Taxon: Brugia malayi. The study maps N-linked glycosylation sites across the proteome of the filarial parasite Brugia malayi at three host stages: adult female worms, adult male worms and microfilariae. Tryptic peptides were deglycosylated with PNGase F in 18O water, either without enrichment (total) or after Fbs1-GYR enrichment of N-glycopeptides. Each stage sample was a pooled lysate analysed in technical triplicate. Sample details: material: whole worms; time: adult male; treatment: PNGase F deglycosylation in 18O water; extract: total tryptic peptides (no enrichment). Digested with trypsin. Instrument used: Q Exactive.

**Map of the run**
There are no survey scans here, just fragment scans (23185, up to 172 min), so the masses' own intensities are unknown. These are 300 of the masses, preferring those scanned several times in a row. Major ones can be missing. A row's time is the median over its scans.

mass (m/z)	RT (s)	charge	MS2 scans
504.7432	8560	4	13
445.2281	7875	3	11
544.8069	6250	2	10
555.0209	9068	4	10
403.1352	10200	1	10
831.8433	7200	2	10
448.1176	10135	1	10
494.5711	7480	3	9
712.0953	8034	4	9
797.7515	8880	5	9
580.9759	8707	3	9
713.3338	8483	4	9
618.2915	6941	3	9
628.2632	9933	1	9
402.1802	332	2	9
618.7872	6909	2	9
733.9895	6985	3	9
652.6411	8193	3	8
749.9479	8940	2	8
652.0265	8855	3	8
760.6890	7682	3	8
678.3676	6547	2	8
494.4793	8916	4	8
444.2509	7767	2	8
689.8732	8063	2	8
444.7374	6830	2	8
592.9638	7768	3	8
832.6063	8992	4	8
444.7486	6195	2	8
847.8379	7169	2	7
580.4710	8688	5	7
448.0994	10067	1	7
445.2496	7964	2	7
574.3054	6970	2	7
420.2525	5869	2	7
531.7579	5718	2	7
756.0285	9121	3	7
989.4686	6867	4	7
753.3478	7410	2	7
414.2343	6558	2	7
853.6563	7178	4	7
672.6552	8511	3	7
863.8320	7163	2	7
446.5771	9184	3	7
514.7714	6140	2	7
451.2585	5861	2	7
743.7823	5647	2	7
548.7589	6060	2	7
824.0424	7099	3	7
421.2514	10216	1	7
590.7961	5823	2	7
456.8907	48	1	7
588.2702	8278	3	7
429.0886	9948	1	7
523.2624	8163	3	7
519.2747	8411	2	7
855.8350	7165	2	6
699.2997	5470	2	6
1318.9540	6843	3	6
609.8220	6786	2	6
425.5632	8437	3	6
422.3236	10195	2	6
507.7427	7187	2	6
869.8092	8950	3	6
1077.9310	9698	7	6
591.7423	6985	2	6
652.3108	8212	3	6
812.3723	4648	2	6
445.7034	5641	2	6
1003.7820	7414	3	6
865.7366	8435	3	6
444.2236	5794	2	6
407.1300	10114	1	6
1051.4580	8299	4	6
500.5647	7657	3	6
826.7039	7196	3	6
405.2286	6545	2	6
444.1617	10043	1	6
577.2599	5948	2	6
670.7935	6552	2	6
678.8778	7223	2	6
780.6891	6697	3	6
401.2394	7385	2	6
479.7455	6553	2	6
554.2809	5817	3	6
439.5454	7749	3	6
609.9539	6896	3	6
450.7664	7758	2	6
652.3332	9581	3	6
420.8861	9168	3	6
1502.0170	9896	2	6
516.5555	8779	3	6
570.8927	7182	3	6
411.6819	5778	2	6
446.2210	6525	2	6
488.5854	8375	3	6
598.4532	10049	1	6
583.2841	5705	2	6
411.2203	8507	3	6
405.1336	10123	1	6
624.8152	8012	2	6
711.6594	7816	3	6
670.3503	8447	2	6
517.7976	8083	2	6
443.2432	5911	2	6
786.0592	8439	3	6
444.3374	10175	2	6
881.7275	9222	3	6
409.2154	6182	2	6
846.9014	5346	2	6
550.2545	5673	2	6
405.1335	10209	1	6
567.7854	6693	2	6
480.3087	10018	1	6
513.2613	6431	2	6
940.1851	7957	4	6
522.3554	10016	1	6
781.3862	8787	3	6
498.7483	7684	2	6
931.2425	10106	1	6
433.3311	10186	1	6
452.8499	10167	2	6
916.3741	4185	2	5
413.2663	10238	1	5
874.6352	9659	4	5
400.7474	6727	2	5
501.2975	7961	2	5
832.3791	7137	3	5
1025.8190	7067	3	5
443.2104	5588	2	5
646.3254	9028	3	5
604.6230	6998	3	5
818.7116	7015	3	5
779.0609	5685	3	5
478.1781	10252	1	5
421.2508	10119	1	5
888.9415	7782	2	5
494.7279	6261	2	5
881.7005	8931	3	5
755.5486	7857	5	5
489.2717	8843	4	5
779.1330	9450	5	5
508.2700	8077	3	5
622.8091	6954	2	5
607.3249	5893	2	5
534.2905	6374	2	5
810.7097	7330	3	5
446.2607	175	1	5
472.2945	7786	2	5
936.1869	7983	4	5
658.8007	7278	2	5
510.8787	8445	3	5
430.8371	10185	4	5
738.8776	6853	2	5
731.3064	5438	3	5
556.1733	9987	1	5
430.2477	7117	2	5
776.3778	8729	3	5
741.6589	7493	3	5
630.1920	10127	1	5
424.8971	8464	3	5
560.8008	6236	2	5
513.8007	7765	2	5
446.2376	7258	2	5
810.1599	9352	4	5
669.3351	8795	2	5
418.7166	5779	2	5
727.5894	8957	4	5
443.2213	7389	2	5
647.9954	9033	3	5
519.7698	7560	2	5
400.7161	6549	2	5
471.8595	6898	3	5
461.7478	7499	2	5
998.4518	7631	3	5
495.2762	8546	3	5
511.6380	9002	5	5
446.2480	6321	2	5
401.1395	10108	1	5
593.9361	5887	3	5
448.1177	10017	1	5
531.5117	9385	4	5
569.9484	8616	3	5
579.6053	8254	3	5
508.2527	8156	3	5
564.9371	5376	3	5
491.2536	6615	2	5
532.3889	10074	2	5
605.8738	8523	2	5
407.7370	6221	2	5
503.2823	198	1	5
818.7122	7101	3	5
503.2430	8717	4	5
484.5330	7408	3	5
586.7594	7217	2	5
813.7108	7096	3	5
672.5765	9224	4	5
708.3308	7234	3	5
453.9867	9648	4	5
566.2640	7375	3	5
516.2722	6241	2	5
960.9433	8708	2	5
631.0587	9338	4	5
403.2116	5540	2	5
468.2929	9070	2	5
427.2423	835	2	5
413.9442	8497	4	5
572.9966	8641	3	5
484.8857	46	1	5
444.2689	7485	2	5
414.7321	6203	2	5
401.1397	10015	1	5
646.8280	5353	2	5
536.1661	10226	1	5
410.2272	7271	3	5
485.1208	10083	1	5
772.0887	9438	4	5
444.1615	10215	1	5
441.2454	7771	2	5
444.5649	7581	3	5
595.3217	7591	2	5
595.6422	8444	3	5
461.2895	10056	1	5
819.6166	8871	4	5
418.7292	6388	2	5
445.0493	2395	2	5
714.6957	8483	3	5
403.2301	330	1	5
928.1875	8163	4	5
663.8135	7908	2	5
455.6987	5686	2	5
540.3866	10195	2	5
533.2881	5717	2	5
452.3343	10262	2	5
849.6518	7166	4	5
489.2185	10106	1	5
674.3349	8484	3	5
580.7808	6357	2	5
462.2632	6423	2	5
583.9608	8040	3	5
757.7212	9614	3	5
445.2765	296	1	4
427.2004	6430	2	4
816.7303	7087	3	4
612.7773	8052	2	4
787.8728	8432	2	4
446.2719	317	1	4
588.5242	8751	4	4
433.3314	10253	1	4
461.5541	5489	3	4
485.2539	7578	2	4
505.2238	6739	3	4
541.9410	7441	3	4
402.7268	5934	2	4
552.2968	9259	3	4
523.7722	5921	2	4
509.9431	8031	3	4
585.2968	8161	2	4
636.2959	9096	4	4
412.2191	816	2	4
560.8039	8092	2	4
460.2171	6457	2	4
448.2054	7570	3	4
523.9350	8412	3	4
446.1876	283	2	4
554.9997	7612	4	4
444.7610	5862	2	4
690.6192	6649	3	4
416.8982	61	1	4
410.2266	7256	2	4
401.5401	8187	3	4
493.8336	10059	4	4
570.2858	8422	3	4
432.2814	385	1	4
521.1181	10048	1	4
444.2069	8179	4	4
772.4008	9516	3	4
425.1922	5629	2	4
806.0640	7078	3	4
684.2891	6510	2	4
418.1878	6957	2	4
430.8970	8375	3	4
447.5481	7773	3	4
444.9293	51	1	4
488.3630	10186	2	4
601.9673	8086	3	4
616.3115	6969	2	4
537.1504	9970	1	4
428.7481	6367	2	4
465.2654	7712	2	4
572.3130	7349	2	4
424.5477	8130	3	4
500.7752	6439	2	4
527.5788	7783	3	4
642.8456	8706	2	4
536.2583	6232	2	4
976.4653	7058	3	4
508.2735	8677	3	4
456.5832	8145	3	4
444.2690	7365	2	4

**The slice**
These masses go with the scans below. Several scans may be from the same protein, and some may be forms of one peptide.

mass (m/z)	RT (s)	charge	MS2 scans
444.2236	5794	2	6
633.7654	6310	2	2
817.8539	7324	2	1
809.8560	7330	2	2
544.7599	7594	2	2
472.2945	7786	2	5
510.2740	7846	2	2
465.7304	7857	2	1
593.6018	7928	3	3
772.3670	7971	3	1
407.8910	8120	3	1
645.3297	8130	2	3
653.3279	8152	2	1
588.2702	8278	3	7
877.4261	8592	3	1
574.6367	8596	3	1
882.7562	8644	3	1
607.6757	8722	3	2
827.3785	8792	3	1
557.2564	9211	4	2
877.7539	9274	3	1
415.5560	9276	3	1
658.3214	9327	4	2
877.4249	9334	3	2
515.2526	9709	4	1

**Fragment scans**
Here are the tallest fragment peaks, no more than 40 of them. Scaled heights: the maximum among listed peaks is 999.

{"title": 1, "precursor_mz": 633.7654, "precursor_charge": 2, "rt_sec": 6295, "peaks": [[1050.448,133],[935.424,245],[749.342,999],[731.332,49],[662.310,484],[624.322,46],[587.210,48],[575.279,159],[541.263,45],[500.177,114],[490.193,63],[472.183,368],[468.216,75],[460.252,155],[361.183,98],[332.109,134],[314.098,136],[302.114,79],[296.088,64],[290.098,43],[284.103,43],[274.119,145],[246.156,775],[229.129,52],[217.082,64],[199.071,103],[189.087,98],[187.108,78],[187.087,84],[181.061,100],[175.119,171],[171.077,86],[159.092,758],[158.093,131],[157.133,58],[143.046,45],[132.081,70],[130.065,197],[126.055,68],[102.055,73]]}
Peaks accounted for: 102.055 is a1, 158.093 is y1-17, 159.092 is imm W, 175.119 is y1, 189.087 is a2, 199.071 is b2-18, 217.082 is b2, 229.129 is y2-17, 246.156 is y2, 274.119 is internal-WS, 290.098 is internal-SSD, 302.114 is internal-DW, 314.098 is b3-18, 332.109 is b3, 361.183 is y3, 460.252 is y4, 468.216 is y8^2, 500.177 is b4-18, 575.279 is y5, 587.210 is b5-18, 662.310 is y6, 731.332 is y7-18, 749.342 is y7, 935.424 is y8, 1050.448 is y9
Best match: ESDWSSDVDAR
How sure: very strong, 99%

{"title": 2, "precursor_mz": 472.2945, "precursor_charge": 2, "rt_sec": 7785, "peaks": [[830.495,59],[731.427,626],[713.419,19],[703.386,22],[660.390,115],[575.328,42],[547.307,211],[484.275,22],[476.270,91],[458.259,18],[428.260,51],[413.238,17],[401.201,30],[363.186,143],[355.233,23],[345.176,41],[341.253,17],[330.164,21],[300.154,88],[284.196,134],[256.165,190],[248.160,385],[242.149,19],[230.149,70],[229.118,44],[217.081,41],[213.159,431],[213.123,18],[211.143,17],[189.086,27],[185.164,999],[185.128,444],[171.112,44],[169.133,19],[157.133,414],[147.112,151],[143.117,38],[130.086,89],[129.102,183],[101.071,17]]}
Peaks accounted for: 129.102 is y1-18, 130.086 is y1-17, 143.117 is internal-VA-28, 147.112 is y1, 157.133 is internal-AI-28, 171.112 is internal-VA, 185.128 is internal-AI, 185.164 is a2, 189.086 is internal-DT-28, 213.159 is b2, 217.081 is internal-DT, 229.118 is internal-LD, 230.149 is y2-18, 248.160 is y2, 256.165 is internal-AIA, 284.196 is b3, 300.154 is internal-ALD, 330.164 is internal-LDT, 345.176 is y3-18, 355.233 is internal-VAIA, 363.186 is y3, 401.201 is internal-ALDT, 413.238 is internal-IALD, 458.259 is y4-18, 476.270 is y4, 547.307 is y5, 660.390 is y6, 713.419 is y7-18, 731.427 is y7, 830.495 is y8
Best match: LVAIALDTK
How sure: very strong, 99%

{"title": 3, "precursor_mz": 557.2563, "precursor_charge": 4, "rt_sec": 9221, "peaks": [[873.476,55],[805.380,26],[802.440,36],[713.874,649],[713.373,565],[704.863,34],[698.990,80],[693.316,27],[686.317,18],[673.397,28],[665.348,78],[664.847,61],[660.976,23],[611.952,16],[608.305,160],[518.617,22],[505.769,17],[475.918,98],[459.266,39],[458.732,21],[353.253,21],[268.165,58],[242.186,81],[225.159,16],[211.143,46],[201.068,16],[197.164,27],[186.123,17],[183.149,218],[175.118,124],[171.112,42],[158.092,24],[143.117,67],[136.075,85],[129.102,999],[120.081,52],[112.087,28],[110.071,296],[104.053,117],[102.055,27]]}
Peaks accounted for: 102.055 is imm E, 104.053 is imm M, 110.071 is imm H, 112.087 is imm R-17, 120.081 is imm F, 136.075 is imm Y, 158.092 is y1-17, 175.118 is y1, 459.266 is y4, 505.769 is y9^2, 611.952 is y16^3, 660.976 is y17^3, 673.397 is y6, 698.990 is y18^3, 802.440 is y7, 805.380 is y14^2, 873.476 is y8
Best match: MNFSHGSYEYHAETIANVR
How sure: very strong, 99%

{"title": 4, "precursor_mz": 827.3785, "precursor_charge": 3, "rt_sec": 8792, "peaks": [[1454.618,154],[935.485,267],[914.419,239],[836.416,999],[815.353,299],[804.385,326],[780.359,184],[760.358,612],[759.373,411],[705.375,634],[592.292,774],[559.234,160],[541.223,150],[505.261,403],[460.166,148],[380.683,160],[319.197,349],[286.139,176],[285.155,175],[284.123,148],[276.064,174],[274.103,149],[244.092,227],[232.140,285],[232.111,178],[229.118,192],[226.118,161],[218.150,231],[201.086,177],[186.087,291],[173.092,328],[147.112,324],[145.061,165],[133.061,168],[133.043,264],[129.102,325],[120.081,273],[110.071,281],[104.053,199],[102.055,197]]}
Peaks accounted for: 102.055 is imm E, 104.053 is imm M, 129.102 is y1-18, 133.043 is imm C(cam), 145.061 is internal-GS, 147.112 is y1, 173.092 is a2, 186.087 is internal-AN, 201.086 is b2, 218.150 is y2, 229.118 is internal-LD, 244.092 is internal-DGA, 274.103 is internal-EGS, 276.064 is internal-DC(+57.02), 285.155 is internal-VAN, 286.139 is internal-DVA, 319.197 is y3, 460.166 is b5, 505.261 is y5, 541.223 is b6-18, 559.234 is b6, 592.292 is y6, 705.375 is y7, 815.353 is b9, 836.416 is y8, 914.419 is b10, 935.485 is y9
Best match: AEGSDVANAVLDGADC(+57.02)VMLSGETAK
How sure: very strong, 99%

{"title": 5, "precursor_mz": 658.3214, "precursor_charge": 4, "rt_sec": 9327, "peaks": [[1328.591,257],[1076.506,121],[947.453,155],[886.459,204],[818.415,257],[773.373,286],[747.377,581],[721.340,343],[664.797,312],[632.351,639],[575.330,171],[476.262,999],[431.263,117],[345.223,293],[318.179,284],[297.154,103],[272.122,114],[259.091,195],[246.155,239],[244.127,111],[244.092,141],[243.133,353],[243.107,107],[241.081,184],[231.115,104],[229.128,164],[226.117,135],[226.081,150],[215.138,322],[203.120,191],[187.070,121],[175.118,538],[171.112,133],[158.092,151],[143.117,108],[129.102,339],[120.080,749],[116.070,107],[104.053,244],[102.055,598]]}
Peaks accounted for: 102.055 is imm E, 104.053 is imm M, 158.092 is y1-17, 175.118 is y1, 187.070 is internal-EG, 203.120 is internal-VM-28, 215.138 is a2, 226.081 is internal-EN-18, 229.128 is y2-17, 231.115 is internal-VM, 241.081 is internal-EE-18, 243.107 is internal-NQ, 243.133 is b2, 244.092 is internal-EN, 244.127 is internal-DK, 246.155 is y2, 259.091 is internal-EE, 272.122 is internal-GVD, 345.223 is y3, 476.262 is y4, 575.330 is y5, 632.351 is y6, 664.797 is b12^2, 721.340 is b13^2, 747.377 is y7, 818.415 is y8, 947.453 is y9, 1076.506 is y10, 1328.591 is b12
Best match: IENQEGVDKADEIIEEADGVMVAR
How sure: very strong, 99%
Likely also present: GLFLIDPSGEIR/2 at m/z 658.86, with 171.112 is b2, 318.179 is b3, 431.263 is b4, 773.373 is y7, 886.459 is y8

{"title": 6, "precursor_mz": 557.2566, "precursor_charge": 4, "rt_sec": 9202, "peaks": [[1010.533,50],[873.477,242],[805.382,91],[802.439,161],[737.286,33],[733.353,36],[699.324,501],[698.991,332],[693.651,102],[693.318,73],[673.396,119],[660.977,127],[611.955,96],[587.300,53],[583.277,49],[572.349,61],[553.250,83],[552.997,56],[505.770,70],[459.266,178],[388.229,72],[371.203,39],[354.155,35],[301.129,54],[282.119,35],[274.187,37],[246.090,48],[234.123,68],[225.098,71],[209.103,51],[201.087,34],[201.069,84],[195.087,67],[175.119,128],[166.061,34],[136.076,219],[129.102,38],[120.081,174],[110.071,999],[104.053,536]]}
Same precursor as scan 3 and at about the same time. The peaks in common include scan 3's y6, y7, y8, y9^2, y14^2, y16^3, y17^3 and y18^3.
Peaks accounted for: 104.053 is imm M, 110.071 is imm H, 120.081 is imm F, 136.076 is imm Y, 175.119 is y1, 195.087 is internal-HG, 201.087 is internal-AE, 209.103 is internal-HA, 225.098 is internal-SH, 246.090 is b2, 274.187 is y2, 282.119 is internal-SHG, 301.129 is internal-YH, 371.203 is y3-17, 388.229 is y3, 459.266 is y4, 505.770 is y9^2, 552.997 is precursor-17^4, 553.250 is precursor-17^4+i, 572.349 is y5, 587.300 is y10^2, 611.955 is y16^3, 660.977 is y17^3, 673.396 is y6, 698.991 is y18^3, 699.324 is y18^3+i, 733.353 is y12^2, 802.439 is y7, 805.382 is y14^2, 873.477 is y8, 1010.533 is y9
Best match: MNFSHGSYEYHAETIANVR
How sure: very strong, 99%

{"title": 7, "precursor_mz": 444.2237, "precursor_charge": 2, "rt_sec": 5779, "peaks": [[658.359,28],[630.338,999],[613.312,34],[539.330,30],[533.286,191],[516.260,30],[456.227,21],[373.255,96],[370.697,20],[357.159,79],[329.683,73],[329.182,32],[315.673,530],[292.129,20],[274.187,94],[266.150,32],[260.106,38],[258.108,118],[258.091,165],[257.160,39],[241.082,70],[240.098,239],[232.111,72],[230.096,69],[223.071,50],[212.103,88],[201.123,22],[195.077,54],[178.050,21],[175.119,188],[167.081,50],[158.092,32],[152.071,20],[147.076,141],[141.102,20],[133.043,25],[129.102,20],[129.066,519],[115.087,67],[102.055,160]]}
Peaks accounted for: 102.055 is a1, 133.043 is imm C(cam), 158.092 is y1-17, 175.119 is y1, 230.096 is internal-PC(+57.02)-28, 232.111 is internal-C(+57.02)V-28, 240.098 is b2-18, 241.082 is b2-17, 257.160 is y2-17, 258.091 is internal-PC(+57.02), 258.108 is b2, 260.106 is internal-C(+57.02)V, 274.187 is y2, 315.673 is y5^2, 357.159 is internal-PC(+57.02)V, 373.255 is y3, 456.227 is internal-PC(+57.02)VV, 516.260 is y4-17, 533.286 is y4, 613.312 is y5-17, 630.338 is y5
Best match: EQPC(+57.02)VVR
How sure: very strong, 99%

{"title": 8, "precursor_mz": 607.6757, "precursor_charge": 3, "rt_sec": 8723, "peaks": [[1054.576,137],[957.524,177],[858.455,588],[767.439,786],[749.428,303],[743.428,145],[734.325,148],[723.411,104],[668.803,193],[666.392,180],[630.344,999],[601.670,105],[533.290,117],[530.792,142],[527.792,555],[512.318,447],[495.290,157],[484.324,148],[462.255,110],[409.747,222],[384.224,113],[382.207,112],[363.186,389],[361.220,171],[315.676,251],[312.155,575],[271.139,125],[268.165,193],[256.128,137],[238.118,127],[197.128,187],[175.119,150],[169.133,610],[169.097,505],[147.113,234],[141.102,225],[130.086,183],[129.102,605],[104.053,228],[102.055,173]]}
Peaks accounted for: 102.055 is imm E, 129.102 is y1-18, 130.086 is y1-17, 147.113 is y1, 169.097 is b2-17, 169.133 is internal-PV-28, 197.128 is internal-PV, 238.118 is internal-PGT-18, 256.128 is internal-PGT, 268.165 is b3-17, 271.139 is internal-GVN, 312.155 is internal-PVD, 315.676 is y6^2, 363.186 is y3, 382.207 is b4-17, 384.224 is b8^2, 462.255 is y4, 484.324 is a5, 495.290 is b5-17, 512.318 is b5, 527.792 is y10^2, 530.792 is b11-18^2, 533.290 is y5, 601.670 is precursor-18^3, 630.344 is y6, 666.392 is b7, 743.428 is y7, 749.428 is b8-18, 767.439 is b8, 858.455 is y8, 957.524 is y9, 1054.576 is y10
Best match: KGVNLPGTPVDLPAVSEK
How sure: very strong, 99%

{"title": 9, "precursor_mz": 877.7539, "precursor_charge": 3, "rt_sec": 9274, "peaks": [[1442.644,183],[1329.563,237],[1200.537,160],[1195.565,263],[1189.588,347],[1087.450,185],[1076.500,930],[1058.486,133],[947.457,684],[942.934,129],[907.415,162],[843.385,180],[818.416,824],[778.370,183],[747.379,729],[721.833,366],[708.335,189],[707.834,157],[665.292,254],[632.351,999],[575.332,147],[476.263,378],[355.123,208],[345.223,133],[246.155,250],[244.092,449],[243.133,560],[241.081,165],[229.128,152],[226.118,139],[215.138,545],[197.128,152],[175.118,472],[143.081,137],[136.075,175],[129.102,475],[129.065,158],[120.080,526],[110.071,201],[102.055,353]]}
Relative to scan 5, this peptide measures about 0.98 Da heavier. Shared peaks include that scan's y3, y4, y5, y6, y7, y8, y9 and y10. Moved by the same mass, divided by the ion's charge: scan 5's b12^2 to 665.292, b13^2 to 721.833.
Peaks accounted for: 102.055 is imm E, 175.118 is y1, 215.138 is a2, 229.128 is y2-17, 243.133 is b2, 244.092 is internal-N(+0.98)Q, 246.155 is y2, 345.223 is y3, 476.263 is y4, 575.332 is y5, 632.351 is y6, 665.292 is b12^2, 721.833 is b13^2, 747.379 is y7, 778.370 is b14^2, 818.416 is y8, 907.415 is b16^2, 942.934 is b17^2, 947.457 is y9, 1058.486 is y10-18, 1076.500 is y10, 1189.588 is y11, 1200.537 is b11
Best match: IEN(+0.98)QEGVDKADEIIEEADGVMVAR
How sure: moderate, 75%
Alternatives: IENQ(+0.98)EGVDKADEIIEEADGVMVAR - very weak, 10%
The peaks do not settle the modification site.

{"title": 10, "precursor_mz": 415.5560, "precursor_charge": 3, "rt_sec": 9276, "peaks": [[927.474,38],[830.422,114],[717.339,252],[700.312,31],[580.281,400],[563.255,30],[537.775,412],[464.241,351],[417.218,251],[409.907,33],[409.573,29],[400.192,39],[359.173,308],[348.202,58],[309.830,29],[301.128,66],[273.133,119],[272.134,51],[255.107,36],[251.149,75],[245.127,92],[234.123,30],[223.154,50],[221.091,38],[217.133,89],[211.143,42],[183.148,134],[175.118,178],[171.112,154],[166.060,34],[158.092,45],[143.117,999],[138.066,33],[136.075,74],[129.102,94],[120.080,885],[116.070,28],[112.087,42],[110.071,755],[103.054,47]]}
Peaks accounted for: 110.071 is imm H, 112.087 is imm R-17, 120.080 is imm F, 136.075 is imm Y, 143.117 is a2, 158.092 is y1-17, 171.112 is b2, 175.118 is y1, 183.148 is internal-PL-28, 211.143 is internal-PL, 217.133 is internal-FP-28, 221.091 is internal-YG, 223.154 is internal-LH-28, 245.127 is internal-FP, 251.149 is internal-LH, 272.134 is y2-17, 273.133 is internal-HY-28, 301.128 is internal-HY, 309.830 is y8^3, 348.202 is internal-PLH, 359.173 is y6^2, 400.192 is y4-17, 417.218 is y4, 464.241 is y8^2, 537.775 is y9^2, 563.255 is y5-17, 580.281 is y5, 700.312 is y6-17, 717.339 is y6, 830.422 is y7, 927.474 is y8
Best match: GIFPLHYGANR
How sure: very strong, 99%

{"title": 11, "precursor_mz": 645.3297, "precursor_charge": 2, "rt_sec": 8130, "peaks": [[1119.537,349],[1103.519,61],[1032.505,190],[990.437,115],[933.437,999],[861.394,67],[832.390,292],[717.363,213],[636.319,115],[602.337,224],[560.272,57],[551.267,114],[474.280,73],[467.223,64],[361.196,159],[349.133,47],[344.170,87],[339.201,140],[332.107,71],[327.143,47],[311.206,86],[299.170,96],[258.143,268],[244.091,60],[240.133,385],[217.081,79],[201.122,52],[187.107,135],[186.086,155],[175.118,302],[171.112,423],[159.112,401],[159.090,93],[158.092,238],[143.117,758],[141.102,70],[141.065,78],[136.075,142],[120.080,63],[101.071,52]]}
Peaks accounted for: 101.071 is imm Q, 143.117 is a2, 158.092 is y1-17, 159.090 is imm W, 159.112 is internal-SV-28, 171.112 is b2, 175.118 is y1, 187.107 is internal-SV, 201.122 is internal-LS, 217.081 is internal-TD, 240.133 is b3-18, 244.091 is internal-DQ, 258.143 is b3, 332.107 is internal-TDD, 339.201 is b4-18, 344.170 is y2-17, 361.196 is y2, 467.223 is y7^2, 474.280 is y3, 551.267 is y9-18^2, 560.272 is y9^2, 602.337 is y4, 636.319 is precursor-18^2, 717.363 is y5, 832.390 is y6, 933.437 is y7, 1032.505 is y8, 1119.537 is y9
Best match: GLSVTDDQLWR
How sure: very strong, 99%

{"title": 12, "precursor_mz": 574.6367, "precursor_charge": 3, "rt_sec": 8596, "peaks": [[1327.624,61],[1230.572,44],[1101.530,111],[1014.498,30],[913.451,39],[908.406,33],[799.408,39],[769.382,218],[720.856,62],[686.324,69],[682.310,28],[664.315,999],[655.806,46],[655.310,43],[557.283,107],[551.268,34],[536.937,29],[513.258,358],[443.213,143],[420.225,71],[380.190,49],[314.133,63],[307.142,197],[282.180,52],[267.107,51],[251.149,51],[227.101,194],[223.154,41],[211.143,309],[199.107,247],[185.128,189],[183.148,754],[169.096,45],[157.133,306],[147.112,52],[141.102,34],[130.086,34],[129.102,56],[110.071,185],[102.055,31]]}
Peaks accounted for: 102.055 is imm E, 110.071 is imm H, 129.102 is y1-18, 130.086 is y1-17, 141.102 is internal-AP-28, 147.112 is y1, 157.133 is a2, 169.096 is internal-AP, 183.148 is internal-PL-28, 185.128 is b2, 199.107 is internal-PE-28, 211.143 is internal-PL, 223.154 is internal-HL-28, 227.101 is internal-PE, 251.149 is internal-HL, 267.107 is internal-EH, 282.180 is b3, 307.142 is y2, 314.133 is internal-PES, 380.190 is internal-LEH, 420.225 is y3, 513.258 is y13^3, 536.937 is y14^3, 551.268 is y9^2, 557.283 is y4, 655.310 is y11-18^2, 655.806 is y11-17^2, 664.315 is y11^2, 686.324 is y5, 720.856 is y12^2, 769.382 is y13^2, 799.408 is y6, 913.451 is y7, 1014.498 is y8, 1101.530 is y9, 1230.572 is y10, 1327.624 is y11
Best match: LAPLPESTNLEHLC(+57.02)K
How sure: very strong, 99%

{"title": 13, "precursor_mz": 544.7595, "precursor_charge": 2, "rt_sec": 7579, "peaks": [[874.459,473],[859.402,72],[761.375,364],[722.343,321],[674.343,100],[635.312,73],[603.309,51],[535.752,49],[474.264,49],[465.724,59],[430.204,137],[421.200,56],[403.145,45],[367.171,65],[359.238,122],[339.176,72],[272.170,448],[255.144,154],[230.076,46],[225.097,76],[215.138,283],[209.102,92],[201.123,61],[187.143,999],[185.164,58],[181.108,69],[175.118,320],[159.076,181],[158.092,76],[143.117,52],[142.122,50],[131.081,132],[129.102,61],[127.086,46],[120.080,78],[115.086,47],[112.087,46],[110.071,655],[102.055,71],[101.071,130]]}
Peaks accounted for: 102.055 is imm E, 110.071 is imm H, 112.087 is imm R-17, 120.080 is imm F, 131.081 is a2, 158.092 is y1-17, 159.076 is b2, 175.118 is y1, 181.108 is internal-AH-28, 209.102 is internal-AH, 225.097 is internal-HS, 255.144 is y2-17, 272.170 is y2, 339.176 is a4, 367.171 is b4, 421.200 is y7-18^2, 430.204 is y7^2, 465.724 is y8^2, 535.752 is precursor-18^2, 635.312 is y5, 722.343 is y6, 859.402 is y7
Best match: SAAHSFSEPR
How sure: very strong, 99%
Likely also present: TILSAEDIAR/2 at m/z 544.80, with 215.138 is b2, 359.238 is y3, 474.264 is y4, 603.309 is y5, 674.343 is y6, 761.375 is y7, 874.459 is y8

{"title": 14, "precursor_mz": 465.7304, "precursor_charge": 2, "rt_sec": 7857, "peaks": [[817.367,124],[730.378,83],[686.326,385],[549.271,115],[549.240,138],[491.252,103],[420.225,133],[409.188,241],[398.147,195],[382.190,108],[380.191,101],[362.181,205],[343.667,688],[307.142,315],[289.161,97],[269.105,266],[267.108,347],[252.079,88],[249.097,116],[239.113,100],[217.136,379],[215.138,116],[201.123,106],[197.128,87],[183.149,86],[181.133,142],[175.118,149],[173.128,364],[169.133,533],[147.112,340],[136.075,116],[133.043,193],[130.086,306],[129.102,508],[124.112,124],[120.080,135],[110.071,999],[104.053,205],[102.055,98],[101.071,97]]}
Peaks accounted for: 102.055 is imm E, 104.053 is imm M, 110.071 is imm H, 129.102 is y1-18, 130.086 is y1-17, 133.043 is imm C(cam), 147.112 is y1, 217.136 is a2, 239.113 is internal-HE-28, 249.097 is internal-HE-18, 267.108 is internal-HE, 269.105 is internal-MH, 307.142 is y2, 343.667 is y5^2, 362.181 is internal-HEI-18, 380.191 is internal-HEI, 382.190 is b3, 398.147 is internal-MHE, 409.188 is y6^2, 420.225 is y3, 549.271 is y4, 686.326 is y5, 817.367 is y6
Best match: IMHEIC(+57.02)K
How sure: very strong, 99%

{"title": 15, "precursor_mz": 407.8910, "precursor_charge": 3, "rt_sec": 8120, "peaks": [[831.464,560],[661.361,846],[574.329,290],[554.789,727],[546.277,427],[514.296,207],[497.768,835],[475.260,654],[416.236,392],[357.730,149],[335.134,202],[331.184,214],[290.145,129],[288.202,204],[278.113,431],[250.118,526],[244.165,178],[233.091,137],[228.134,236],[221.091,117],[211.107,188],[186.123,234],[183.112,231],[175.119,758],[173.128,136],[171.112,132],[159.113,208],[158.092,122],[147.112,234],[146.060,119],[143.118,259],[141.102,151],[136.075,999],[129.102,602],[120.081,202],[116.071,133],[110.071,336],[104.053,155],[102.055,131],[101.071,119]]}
Peaks accounted for: 136.075 is imm Y, 143.118 is internal-GI-28, 158.092 is y1-17, 171.112 is internal-GI, 175.119 is y1, 186.123 is internal-GK, 211.107 is b2-17, 221.091 is internal-YG, 228.134 is b2, 250.118 is internal-NY-28, 278.113 is internal-NY, 290.145 is y2, 331.184 is y6^2, 335.134 is internal-NYG, 416.236 is y8^2, 475.260 is y4, 497.768 is y9^2, 546.277 is y10-17^2, 554.789 is y10^2, 574.329 is y5, 661.361 is y6, 831.464 is y8
Best match: INYGISVGKDR
How sure: very strong, 99%

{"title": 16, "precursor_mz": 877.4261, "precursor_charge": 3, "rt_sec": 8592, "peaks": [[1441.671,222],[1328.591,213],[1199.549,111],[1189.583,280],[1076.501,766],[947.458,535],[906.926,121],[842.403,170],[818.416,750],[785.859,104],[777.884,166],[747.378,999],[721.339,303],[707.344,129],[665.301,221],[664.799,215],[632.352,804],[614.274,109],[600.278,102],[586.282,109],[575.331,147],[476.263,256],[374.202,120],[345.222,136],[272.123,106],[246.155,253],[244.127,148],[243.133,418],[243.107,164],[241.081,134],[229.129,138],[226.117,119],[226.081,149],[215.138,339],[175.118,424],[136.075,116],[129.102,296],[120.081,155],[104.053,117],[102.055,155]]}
Same neutral mass as scan 5, at another charge, but 12 min earlier. Shared peaks include scan 5's y3, y4, y5, y6, y7, y8, y9 and y10.
Peaks accounted for: 102.055 is imm E, 104.053 is imm M, 175.118 is y1, 215.138 is a2, 229.129 is y2-17, 243.107 is internal-NQ, 243.133 is b2, 244.127 is internal-DK, 246.155 is y2, 272.123 is internal-GVD, 345.222 is y3, 476.263 is y4, 575.331 is y5, 586.282 is a5, 600.278 is b11^2, 614.274 is b5, 632.352 is y6, 664.799 is b12^2, 665.301 is b12^2+i, 721.339 is b13^2, 747.378 is y7, 777.884 is b14^2, 818.416 is y8, 842.403 is b15^2, 906.926 is b16^2, 947.458 is y9, 1076.501 is y10, 1189.583 is y11, 1199.549 is b11, 1328.591 is b12, 1441.671 is b13
Best match: IENQEGVDKADEIIEEADGVMVAR
How sure: very strong, 99%

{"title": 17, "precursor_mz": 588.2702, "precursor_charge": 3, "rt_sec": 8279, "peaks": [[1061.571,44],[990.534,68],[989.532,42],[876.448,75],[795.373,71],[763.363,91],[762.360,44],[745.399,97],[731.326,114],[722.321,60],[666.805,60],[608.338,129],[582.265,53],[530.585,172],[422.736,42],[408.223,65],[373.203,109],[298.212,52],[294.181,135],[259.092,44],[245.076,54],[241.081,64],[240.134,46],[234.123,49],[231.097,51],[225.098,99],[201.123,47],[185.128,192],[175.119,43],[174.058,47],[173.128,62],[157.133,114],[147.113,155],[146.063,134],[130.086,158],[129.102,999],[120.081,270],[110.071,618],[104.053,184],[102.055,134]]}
Peaks accounted for: 102.055 is imm E, 104.053 is imm M, 110.071 is imm H, 120.081 is imm F, 129.102 is y1-18, 130.086 is y1-17, 146.063 is a1, 147.113 is y1, 173.128 is internal-SI-28, 174.058 is b1, 201.123 is internal-SI, 225.098 is internal-HS, 231.097 is internal-EE-28, 241.081 is internal-EE-18, 245.076 is internal-ED, 259.092 is internal-EE, 294.181 is y2, 373.203 is y6^2, 408.223 is y3, 422.736 is y7^2, 530.585 is y13^3, 582.265 is precursor-18^3, 608.338 is y5, 666.805 is y11^2, 722.321 is y12-18^2, 731.326 is y12^2, 745.399 is y6, 795.373 is y13^2
Best match: (+42.01)-MKEEDDEVHSINFK
How sure: very strong, 99%

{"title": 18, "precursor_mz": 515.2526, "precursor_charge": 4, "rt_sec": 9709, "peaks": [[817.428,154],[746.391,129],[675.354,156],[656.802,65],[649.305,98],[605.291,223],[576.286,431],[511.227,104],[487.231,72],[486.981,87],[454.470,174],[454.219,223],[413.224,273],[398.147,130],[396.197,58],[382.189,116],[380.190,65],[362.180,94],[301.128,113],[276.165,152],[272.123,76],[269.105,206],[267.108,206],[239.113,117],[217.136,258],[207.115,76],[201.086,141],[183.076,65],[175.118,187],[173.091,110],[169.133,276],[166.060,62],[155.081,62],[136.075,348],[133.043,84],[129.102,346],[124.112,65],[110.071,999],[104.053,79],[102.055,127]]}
Peaks accounted for: 102.055 is imm E, 104.053 is imm M, 110.071 is imm H, 133.043 is imm C(cam), 136.075 is imm Y, 173.091 is internal-EA-28, 175.118 is y1, 183.076 is internal-EA-18, 201.086 is internal-EA, 207.115 is y3^2, 217.136 is a2, 239.113 is internal-HT, 267.108 is internal-HE, 269.105 is internal-MH, 272.123 is internal-AEA, 276.165 is y2, 301.128 is internal-YH, 362.180 is internal-HEI-18, 380.190 is internal-HEI, 382.189 is b3, 396.197 is y3-17, 398.147 is internal-MHE, 413.224 is y3, 454.219 is y15^4, 454.470 is y15^4+i, 486.981 is y16^4, 487.231 is y16^4+i, 511.227 is b4, 576.286 is y4, 605.291 is y15^3, 656.802 is b11^2, 675.354 is y5, 746.391 is y6, 817.428 is y7
Best match: IMHEIC(+57.02)KEAEAAVYHTR
How sure: very strong, 99%

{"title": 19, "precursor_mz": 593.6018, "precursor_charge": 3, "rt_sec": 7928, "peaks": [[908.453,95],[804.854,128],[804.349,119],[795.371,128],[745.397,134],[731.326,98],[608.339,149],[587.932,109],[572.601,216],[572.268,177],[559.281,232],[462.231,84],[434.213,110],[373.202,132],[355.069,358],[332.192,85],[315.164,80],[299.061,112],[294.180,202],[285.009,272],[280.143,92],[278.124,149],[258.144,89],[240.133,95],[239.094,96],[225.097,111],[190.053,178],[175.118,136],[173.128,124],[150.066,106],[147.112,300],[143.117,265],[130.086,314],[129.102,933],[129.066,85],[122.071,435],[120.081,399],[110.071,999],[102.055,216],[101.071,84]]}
Compared with scan 17, this peptide measures about 15.99 Da heavier. Recurring here: that scan's y1, y2, y5, y6, y6^2, y12^2 and y13^2. Shifted by that mass: that scan's b1 to 190.053.
Peaks accounted for: 102.055 is imm E, 110.071 is imm H, 120.081 is imm F, 129.102 is y1-18, 130.086 is y1-17, 147.112 is y1, 190.053 is b1, 294.180 is y2, 315.164 is internal-SIN, 373.202 is y6^2, 462.231 is internal-SINF, 572.268 is precursor-64^3, 572.601 is precursor-64^3+i, 608.339 is y5, 731.326 is y12^2, 745.397 is y6, 795.371 is y13^2
Best match: (+42.01)-M(+15.99)KEEDDEVHSINFK
How sure: strong, 90%

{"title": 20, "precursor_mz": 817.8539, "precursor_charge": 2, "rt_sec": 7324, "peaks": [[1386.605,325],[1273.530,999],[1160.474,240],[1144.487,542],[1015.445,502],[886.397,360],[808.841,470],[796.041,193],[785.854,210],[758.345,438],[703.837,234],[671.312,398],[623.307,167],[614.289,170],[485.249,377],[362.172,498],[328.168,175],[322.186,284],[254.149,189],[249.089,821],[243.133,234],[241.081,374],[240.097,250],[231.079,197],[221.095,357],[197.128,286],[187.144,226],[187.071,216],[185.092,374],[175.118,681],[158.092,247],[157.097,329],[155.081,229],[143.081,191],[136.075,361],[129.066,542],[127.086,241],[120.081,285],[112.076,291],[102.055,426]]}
Peaks accounted for: 102.055 is imm E, 120.081 is imm F, 136.075 is imm Y, 158.092 is y1-17, 175.118 is y1, 185.092 is b2-64, 187.071 is internal-GE, 221.095 is a2, 231.079 is b2-18, 243.133 is internal-IE, 249.089 is b2, 322.186 is y2, 362.172 is b3, 485.249 is y3, 614.289 is y4, 671.312 is y5, 758.345 is y6, 785.854 is precursor-64^2, 808.841 is precursor-18^2, 886.397 is y7, 1015.445 is y8, 1144.487 is y9, 1273.530 is y10, 1386.605 is y11
Best match: M(+15.99)TIEEEQSGEYFR
How sure: very strong, 99%

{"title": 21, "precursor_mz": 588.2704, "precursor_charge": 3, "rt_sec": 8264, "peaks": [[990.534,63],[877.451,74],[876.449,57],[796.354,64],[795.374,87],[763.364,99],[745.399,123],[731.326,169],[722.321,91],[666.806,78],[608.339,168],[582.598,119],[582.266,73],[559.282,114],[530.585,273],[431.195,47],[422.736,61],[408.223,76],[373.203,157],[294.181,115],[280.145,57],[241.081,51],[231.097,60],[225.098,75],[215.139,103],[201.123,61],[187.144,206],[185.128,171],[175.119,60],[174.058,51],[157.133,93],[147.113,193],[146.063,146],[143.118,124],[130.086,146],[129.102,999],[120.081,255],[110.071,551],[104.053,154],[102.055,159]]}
Same precursor as scan 17 and at about the same time. Recurring here: that scan's y5, y6, y6^2, y7^2, y11^2, y12^2, y13^2 and y13^3.
Peaks accounted for: 102.055 is imm E, 104.053 is imm M, 110.071 is imm H, 120.081 is imm F, 129.102 is y1-18, 130.086 is y1-17, 146.063 is a1, 147.113 is y1, 174.058 is b1, 201.123 is internal-SI, 225.098 is internal-HS, 294.181 is y2, 373.203 is y6^2, 408.223 is y3, 422.736 is y7^2, 431.195 is b3, 530.585 is y13^3, 582.266 is precursor-18^3, 582.598 is precursor-17^3, 608.339 is y5, 666.806 is y11^2, 722.321 is y12-18^2, 731.326 is y12^2, 745.399 is y6, 795.374 is y13^2
Best match: (+42.01)-MKEEDDEVHSINFK
How sure: very strong, 99%

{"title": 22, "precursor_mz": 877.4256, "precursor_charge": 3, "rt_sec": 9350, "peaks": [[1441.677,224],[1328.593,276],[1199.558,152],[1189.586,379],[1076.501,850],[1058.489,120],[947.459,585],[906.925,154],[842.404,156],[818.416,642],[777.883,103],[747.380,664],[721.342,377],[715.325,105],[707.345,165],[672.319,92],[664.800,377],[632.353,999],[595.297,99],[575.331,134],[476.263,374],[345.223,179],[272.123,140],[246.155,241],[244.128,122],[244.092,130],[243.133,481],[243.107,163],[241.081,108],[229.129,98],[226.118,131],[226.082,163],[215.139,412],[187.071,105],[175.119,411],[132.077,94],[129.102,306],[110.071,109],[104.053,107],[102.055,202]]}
The same precursor as scan 16, but 13 min later. Shared peaks include that scan's y4, y5, y6, y7, y8, y9, y10 and y11.
Peaks accounted for: 102.055 is imm E, 104.053 is imm M, 175.119 is y1, 187.071 is internal-EG, 215.139 is a2, 226.082 is internal-EN-18, 229.129 is y2-17, 243.107 is internal-NQ, 243.133 is b2, 244.092 is internal-EN, 244.128 is internal-DK, 246.155 is y2, 272.123 is internal-GVD, 345.223 is y3, 476.263 is y4, 575.331 is y5, 595.297 is y11^2, 632.353 is y6, 664.800 is b12^2, 721.342 is b13^2, 747.380 is y7, 777.883 is b14^2, 818.416 is y8, 842.404 is b15^2, 906.925 is b16^2, 947.459 is y9, 1058.489 is y10-18, 1076.501 is y10, 1189.586 is y11, 1199.558 is b11, 1328.593 is b12, 1441.677 is b13
Best match: IENQEGVDKADEIIEEADGVMVAR
How sure: very strong, 99%

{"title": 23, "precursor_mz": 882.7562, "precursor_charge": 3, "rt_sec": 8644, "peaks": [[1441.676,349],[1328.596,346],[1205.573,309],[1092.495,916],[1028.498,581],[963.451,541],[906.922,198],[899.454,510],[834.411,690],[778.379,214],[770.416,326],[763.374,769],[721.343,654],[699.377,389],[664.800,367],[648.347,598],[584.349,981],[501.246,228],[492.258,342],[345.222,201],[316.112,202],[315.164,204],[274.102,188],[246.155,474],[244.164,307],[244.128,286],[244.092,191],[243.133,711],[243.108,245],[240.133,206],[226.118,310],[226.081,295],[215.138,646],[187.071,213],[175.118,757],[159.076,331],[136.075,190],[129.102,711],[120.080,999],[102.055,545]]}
Against scan 5, this peptide measures about 15.99 Da heavier. Shared peaks include that scan's b2, b12, b12^2, b13^2, y1, y2 and y3. Shifted by that mass: that scan's y4 to 492.258, y6 to 648.347, y7 to 763.374, y8 to 834.411, y9 to 963.451.
Peaks accounted for: 102.055 is imm E, 159.076 is internal-EG-28, 175.118 is y1, 187.071 is internal-EG, 215.138 is a2, 226.081 is internal-EN-18, 243.108 is internal-NQ, 243.133 is b2, 244.092 is internal-EN, 244.128 is internal-DK, 246.155 is y2, 315.164 is internal-DKA, 316.112 is internal-ADE, 345.222 is y3, 492.258 is y4, 584.349 is y6-64, 648.347 is y6, 664.800 is b12^2, 699.377 is y7-64, 721.343 is b13^2, 763.374 is y7, 770.416 is y8-64, 834.411 is y8, 899.454 is y9-64, 906.922 is b16^2, 963.451 is y9, 1028.498 is y10-64, 1092.495 is y10, 1205.573 is y11, 1328.596 is b12, 1441.676 is b13
Best match: IENQEGVDKADEIIEEADGVM(+15.99)VAR
How sure: very strong, 99%

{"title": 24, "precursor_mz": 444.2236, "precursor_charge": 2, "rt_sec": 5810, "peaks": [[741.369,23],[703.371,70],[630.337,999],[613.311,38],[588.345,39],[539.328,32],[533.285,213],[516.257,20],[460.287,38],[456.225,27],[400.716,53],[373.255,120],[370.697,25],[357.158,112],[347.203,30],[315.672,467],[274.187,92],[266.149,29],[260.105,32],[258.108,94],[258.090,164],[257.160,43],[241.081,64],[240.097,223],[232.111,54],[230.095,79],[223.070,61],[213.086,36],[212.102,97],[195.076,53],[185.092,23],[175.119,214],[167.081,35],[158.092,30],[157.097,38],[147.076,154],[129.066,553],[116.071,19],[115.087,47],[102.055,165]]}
The same precursor as scan 7. Recurring here: scan 7's b2, y1, y2, y3, y4, y5 and y5^2.
Peaks accounted for: 102.055 is a1, 158.092 is y1-17, 175.119 is y1, 230.095 is internal-PC(+57.02)-28, 232.111 is internal-C(+57.02)V-28, 240.097 is b2-18, 241.081 is b2-17, 257.160 is y2-17, 258.090 is internal-PC(+57.02), 258.108 is b2, 260.105 is internal-C(+57.02)V, 274.187 is y2, 315.672 is y5^2, 357.158 is internal-PC(+57.02)V, 373.255 is y3, 456.225 is internal-PC(+57.02)VV, 516.257 is y4-17, 533.285 is y4, 613.311 is y5-17, 630.337 is y5, 741.369 is y6-17
Best match: EQPC(+57.02)VVR
How sure: very strong, 99%

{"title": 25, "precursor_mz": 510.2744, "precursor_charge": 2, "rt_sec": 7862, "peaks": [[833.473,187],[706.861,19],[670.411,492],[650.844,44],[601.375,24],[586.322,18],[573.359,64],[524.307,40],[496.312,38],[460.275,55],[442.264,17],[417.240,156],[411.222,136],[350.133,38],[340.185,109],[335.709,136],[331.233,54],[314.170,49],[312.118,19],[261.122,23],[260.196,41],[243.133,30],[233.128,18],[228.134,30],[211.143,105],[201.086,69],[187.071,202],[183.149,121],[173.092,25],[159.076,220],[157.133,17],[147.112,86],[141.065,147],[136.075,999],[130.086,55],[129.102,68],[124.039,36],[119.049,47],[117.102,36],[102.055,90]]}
Peaks accounted for: 102.055 is imm E, 129.102 is y1-18, 130.086 is y1-17, 136.075 is imm Y, 147.112 is y1, 159.076 is a2, 173.092 is internal-EA-28, 183.149 is internal-PL-28, 187.071 is b2, 201.086 is internal-EA, 211.143 is internal-PL, 233.128 is internal-YP-28, 243.133 is internal-LE, 260.196 is y2, 261.122 is internal-YP, 314.170 is internal-LEA, 331.233 is y3, 335.709 is y6^2, 340.185 is internal-PLE, 350.133 is b3, 411.222 is internal-PLEA, 417.240 is y7^2, 442.264 is y4-18, 460.275 is y4, 524.307 is internal-PLEAL, 573.359 is y5, 670.411 is y6, 833.473 is y7
Best match: GEYPLEALK
How sure: very strong, 99%

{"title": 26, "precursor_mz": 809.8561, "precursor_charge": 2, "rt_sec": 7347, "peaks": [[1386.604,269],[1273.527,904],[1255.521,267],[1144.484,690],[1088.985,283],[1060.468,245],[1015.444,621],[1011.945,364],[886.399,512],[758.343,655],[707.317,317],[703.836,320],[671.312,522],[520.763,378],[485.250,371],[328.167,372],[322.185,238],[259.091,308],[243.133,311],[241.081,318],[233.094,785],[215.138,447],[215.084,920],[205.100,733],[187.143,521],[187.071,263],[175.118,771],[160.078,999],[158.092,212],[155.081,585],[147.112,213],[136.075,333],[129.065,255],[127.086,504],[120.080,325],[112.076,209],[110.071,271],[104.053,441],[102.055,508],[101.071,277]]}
Against scan 20, the neutral mass is about 16.00 Da lighter. The peaks in common include scan 20's y3, y5, y6, y7, y8, y9, y10 and y11. Shifted by that mass: that scan's b2 to 233.094.
Peaks accounted for: 101.071 is imm Q, 102.055 is imm E, 104.053 is imm M, 120.080 is imm F, 136.075 is imm Y, 158.092 is y1-17, 175.118 is y1, 187.071 is internal-GE, 187.143 is internal-TI-28, 205.100 is a2, 215.084 is b2-18, 215.138 is internal-TI, 233.094 is b2, 241.081 is internal-EE-18, 243.133 is internal-IE, 259.091 is internal-EE, 322.185 is y2, 328.167 is b3-18, 485.250 is y3, 671.312 is y5, 758.343 is y6, 886.399 is y7, 1015.444 is y8, 1144.484 is y9, 1255.521 is y10-18, 1273.527 is y10, 1386.604 is y11
Best match: MTIEEEQSGEYFR
How sure: very strong, 99%

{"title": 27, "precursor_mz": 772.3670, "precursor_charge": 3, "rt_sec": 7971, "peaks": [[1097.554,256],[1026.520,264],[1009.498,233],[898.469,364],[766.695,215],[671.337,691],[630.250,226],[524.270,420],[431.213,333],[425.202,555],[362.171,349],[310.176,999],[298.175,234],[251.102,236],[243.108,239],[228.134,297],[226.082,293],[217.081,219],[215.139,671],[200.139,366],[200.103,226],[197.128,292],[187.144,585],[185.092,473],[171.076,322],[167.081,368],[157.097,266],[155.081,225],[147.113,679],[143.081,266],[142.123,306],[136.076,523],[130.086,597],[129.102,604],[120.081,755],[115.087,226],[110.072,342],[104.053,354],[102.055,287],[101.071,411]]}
Peaks accounted for: 101.071 is imm Q, 102.055 is imm E, 104.053 is imm M, 120.081 is imm F, 129.102 is y1-18, 130.086 is y1-17, 136.076 is imm Y, 147.113 is y1, 157.097 is internal-PS-28, 167.081 is internal-PS-18, 185.092 is internal-PS, 187.144 is a2, 197.128 is b2-18, 200.103 is internal-AQ, 200.139 is internal-NI-28, 215.139 is b2, 217.081 is internal-TD, 228.134 is internal-NI, 243.108 is internal-QN, 298.175 is b3-18, 310.176 is y2, 362.171 is internal-FVD, 425.202 is y3, 431.213 is b4, 524.270 is y4, 630.250 is internal-PSMENA, 671.337 is y5, 766.695 is precursor-17^3, 898.469 is y7, 1009.498 is y8-17, 1026.520 is y8, 1097.554 is y9
Best match: LTTDPSMENAGTAQNIFVDYK
How sure: very strong, 99%

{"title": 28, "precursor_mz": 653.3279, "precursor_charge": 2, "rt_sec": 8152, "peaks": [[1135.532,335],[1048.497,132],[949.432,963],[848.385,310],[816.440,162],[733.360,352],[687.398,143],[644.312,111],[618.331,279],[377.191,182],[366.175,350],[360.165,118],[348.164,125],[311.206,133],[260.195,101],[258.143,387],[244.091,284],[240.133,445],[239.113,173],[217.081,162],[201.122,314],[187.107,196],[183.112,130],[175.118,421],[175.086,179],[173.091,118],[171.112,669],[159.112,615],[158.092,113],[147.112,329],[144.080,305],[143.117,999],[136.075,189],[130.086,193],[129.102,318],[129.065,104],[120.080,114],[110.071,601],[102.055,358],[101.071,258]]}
Compared with scan 11, this peptide measures about 16.00 Da heavier. Shared peaks include that scan's b2, b3 and y1. Shifted by that mass: that scan's y2 to 377.191, y4 to 618.331, y5 to 733.360, y6 to 848.385, y7 to 949.432.
Peaks accounted for: 101.071 is imm Q, 143.117 is a2, 158.092 is y1-17, 159.112 is internal-SV-28, 171.112 is b2, 175.118 is y1, 183.112 is internal-LS-18, 187.107 is internal-SV, 201.122 is internal-LS, 217.081 is internal-TD, 240.133 is b3-18, 244.091 is internal-DQ, 258.143 is b3, 360.165 is y2-17, 377.191 is y2, 618.331 is y4, 644.312 is precursor-18^2, 733.360 is y5, 848.385 is y6, 949.432 is y7, 1048.497 is y8, 1135.532 is y9
Best match: GLSVTDDQLW(+15.99)R
How sure: strong, 90%

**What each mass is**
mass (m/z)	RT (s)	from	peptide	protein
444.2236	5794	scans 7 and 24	EQPC(+57.02)VVR	Bma-pyk-1
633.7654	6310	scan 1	ESDWSSDVDAR	Bma-pyk-1
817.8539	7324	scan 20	M(+15.99)TIEEEQSGEYFR	Bma-pyk-1
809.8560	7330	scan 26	MTIEEEQSGEYFR	Bma-pyk-1
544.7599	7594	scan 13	SAAHSFSEPR	Bma-pyk-1
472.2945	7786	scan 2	LVAIALDTK	Bma-pyk-1
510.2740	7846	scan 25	GEYPLEALK	Bma-pyk-1
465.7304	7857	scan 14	IMHEIC(+57.02)K	Bma-pyk-1
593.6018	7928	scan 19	(+42.01)-M(+15.99)KEEDDEVHSINFK	Bma-pyk-1
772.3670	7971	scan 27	LTTDPSMENAGTAQNIFVDYK	Bma-pyk-1
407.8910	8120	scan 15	INYGISVGKDR	Bma-pyk-1
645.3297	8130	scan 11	GLSVTDDQLWR	Bma-pyk-1
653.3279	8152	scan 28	GLSVTDDQLW(+15.99)R	Bma-pyk-1
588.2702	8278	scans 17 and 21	(+42.01)-MKEEDDEVHSINFK	Bma-pyk-1
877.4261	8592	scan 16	IENQEGVDKADEIIEEADGVMVAR	Bma-pyk-1
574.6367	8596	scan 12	LAPLPESTNLEHLC(+57.02)K	Bma-pyk-1
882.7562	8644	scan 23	IENQEGVDKADEIIEEADGVM(+15.99)VAR	Bma-pyk-1
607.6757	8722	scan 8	KGVNLPGTPVDLPAVSEK	Bma-pyk-1
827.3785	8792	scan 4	AEGSDVANAVLDGADC(+57.02)VMLSGETAK	Bma-pyk-1
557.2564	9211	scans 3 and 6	MNFSHGSYEYHAETIANVR	Bma-pyk-1
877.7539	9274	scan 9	IEN(+0.98)QEGVDKADEIIEEADGVMVAR (site uncertain)	Bma-pyk-1
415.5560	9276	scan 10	GIFPLHYGANR	Bma-pyk-1
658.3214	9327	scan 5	IENQEGVDKADEIIEEADGVMVAR	Bma-pyk-1
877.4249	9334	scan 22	IENQEGVDKADEIIEEADGVMVAR	Bma-pyk-1
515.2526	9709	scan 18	IMHEIC(+57.02)KEAEAAVYHTR	Bma-pyk-1

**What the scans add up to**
- Scans 1, 2, 3, 4, 5, 6, 7, 8, 9, 10, 11, 12, 13, 14, 15, 16, 17, 18, 19, 20, 21, 22, 23, 24, 25, 26, 27 and 28: 18 peptides of Pyruvate kinase (Bma-pyk-1, A0A0K0JAY7). These scans cover residues 1-14, 18-28, 30-42, 47-61, 66-72, 103-140, 167-187, 232-249, 296-319, 368-418 and 493-525 of its 556 residues.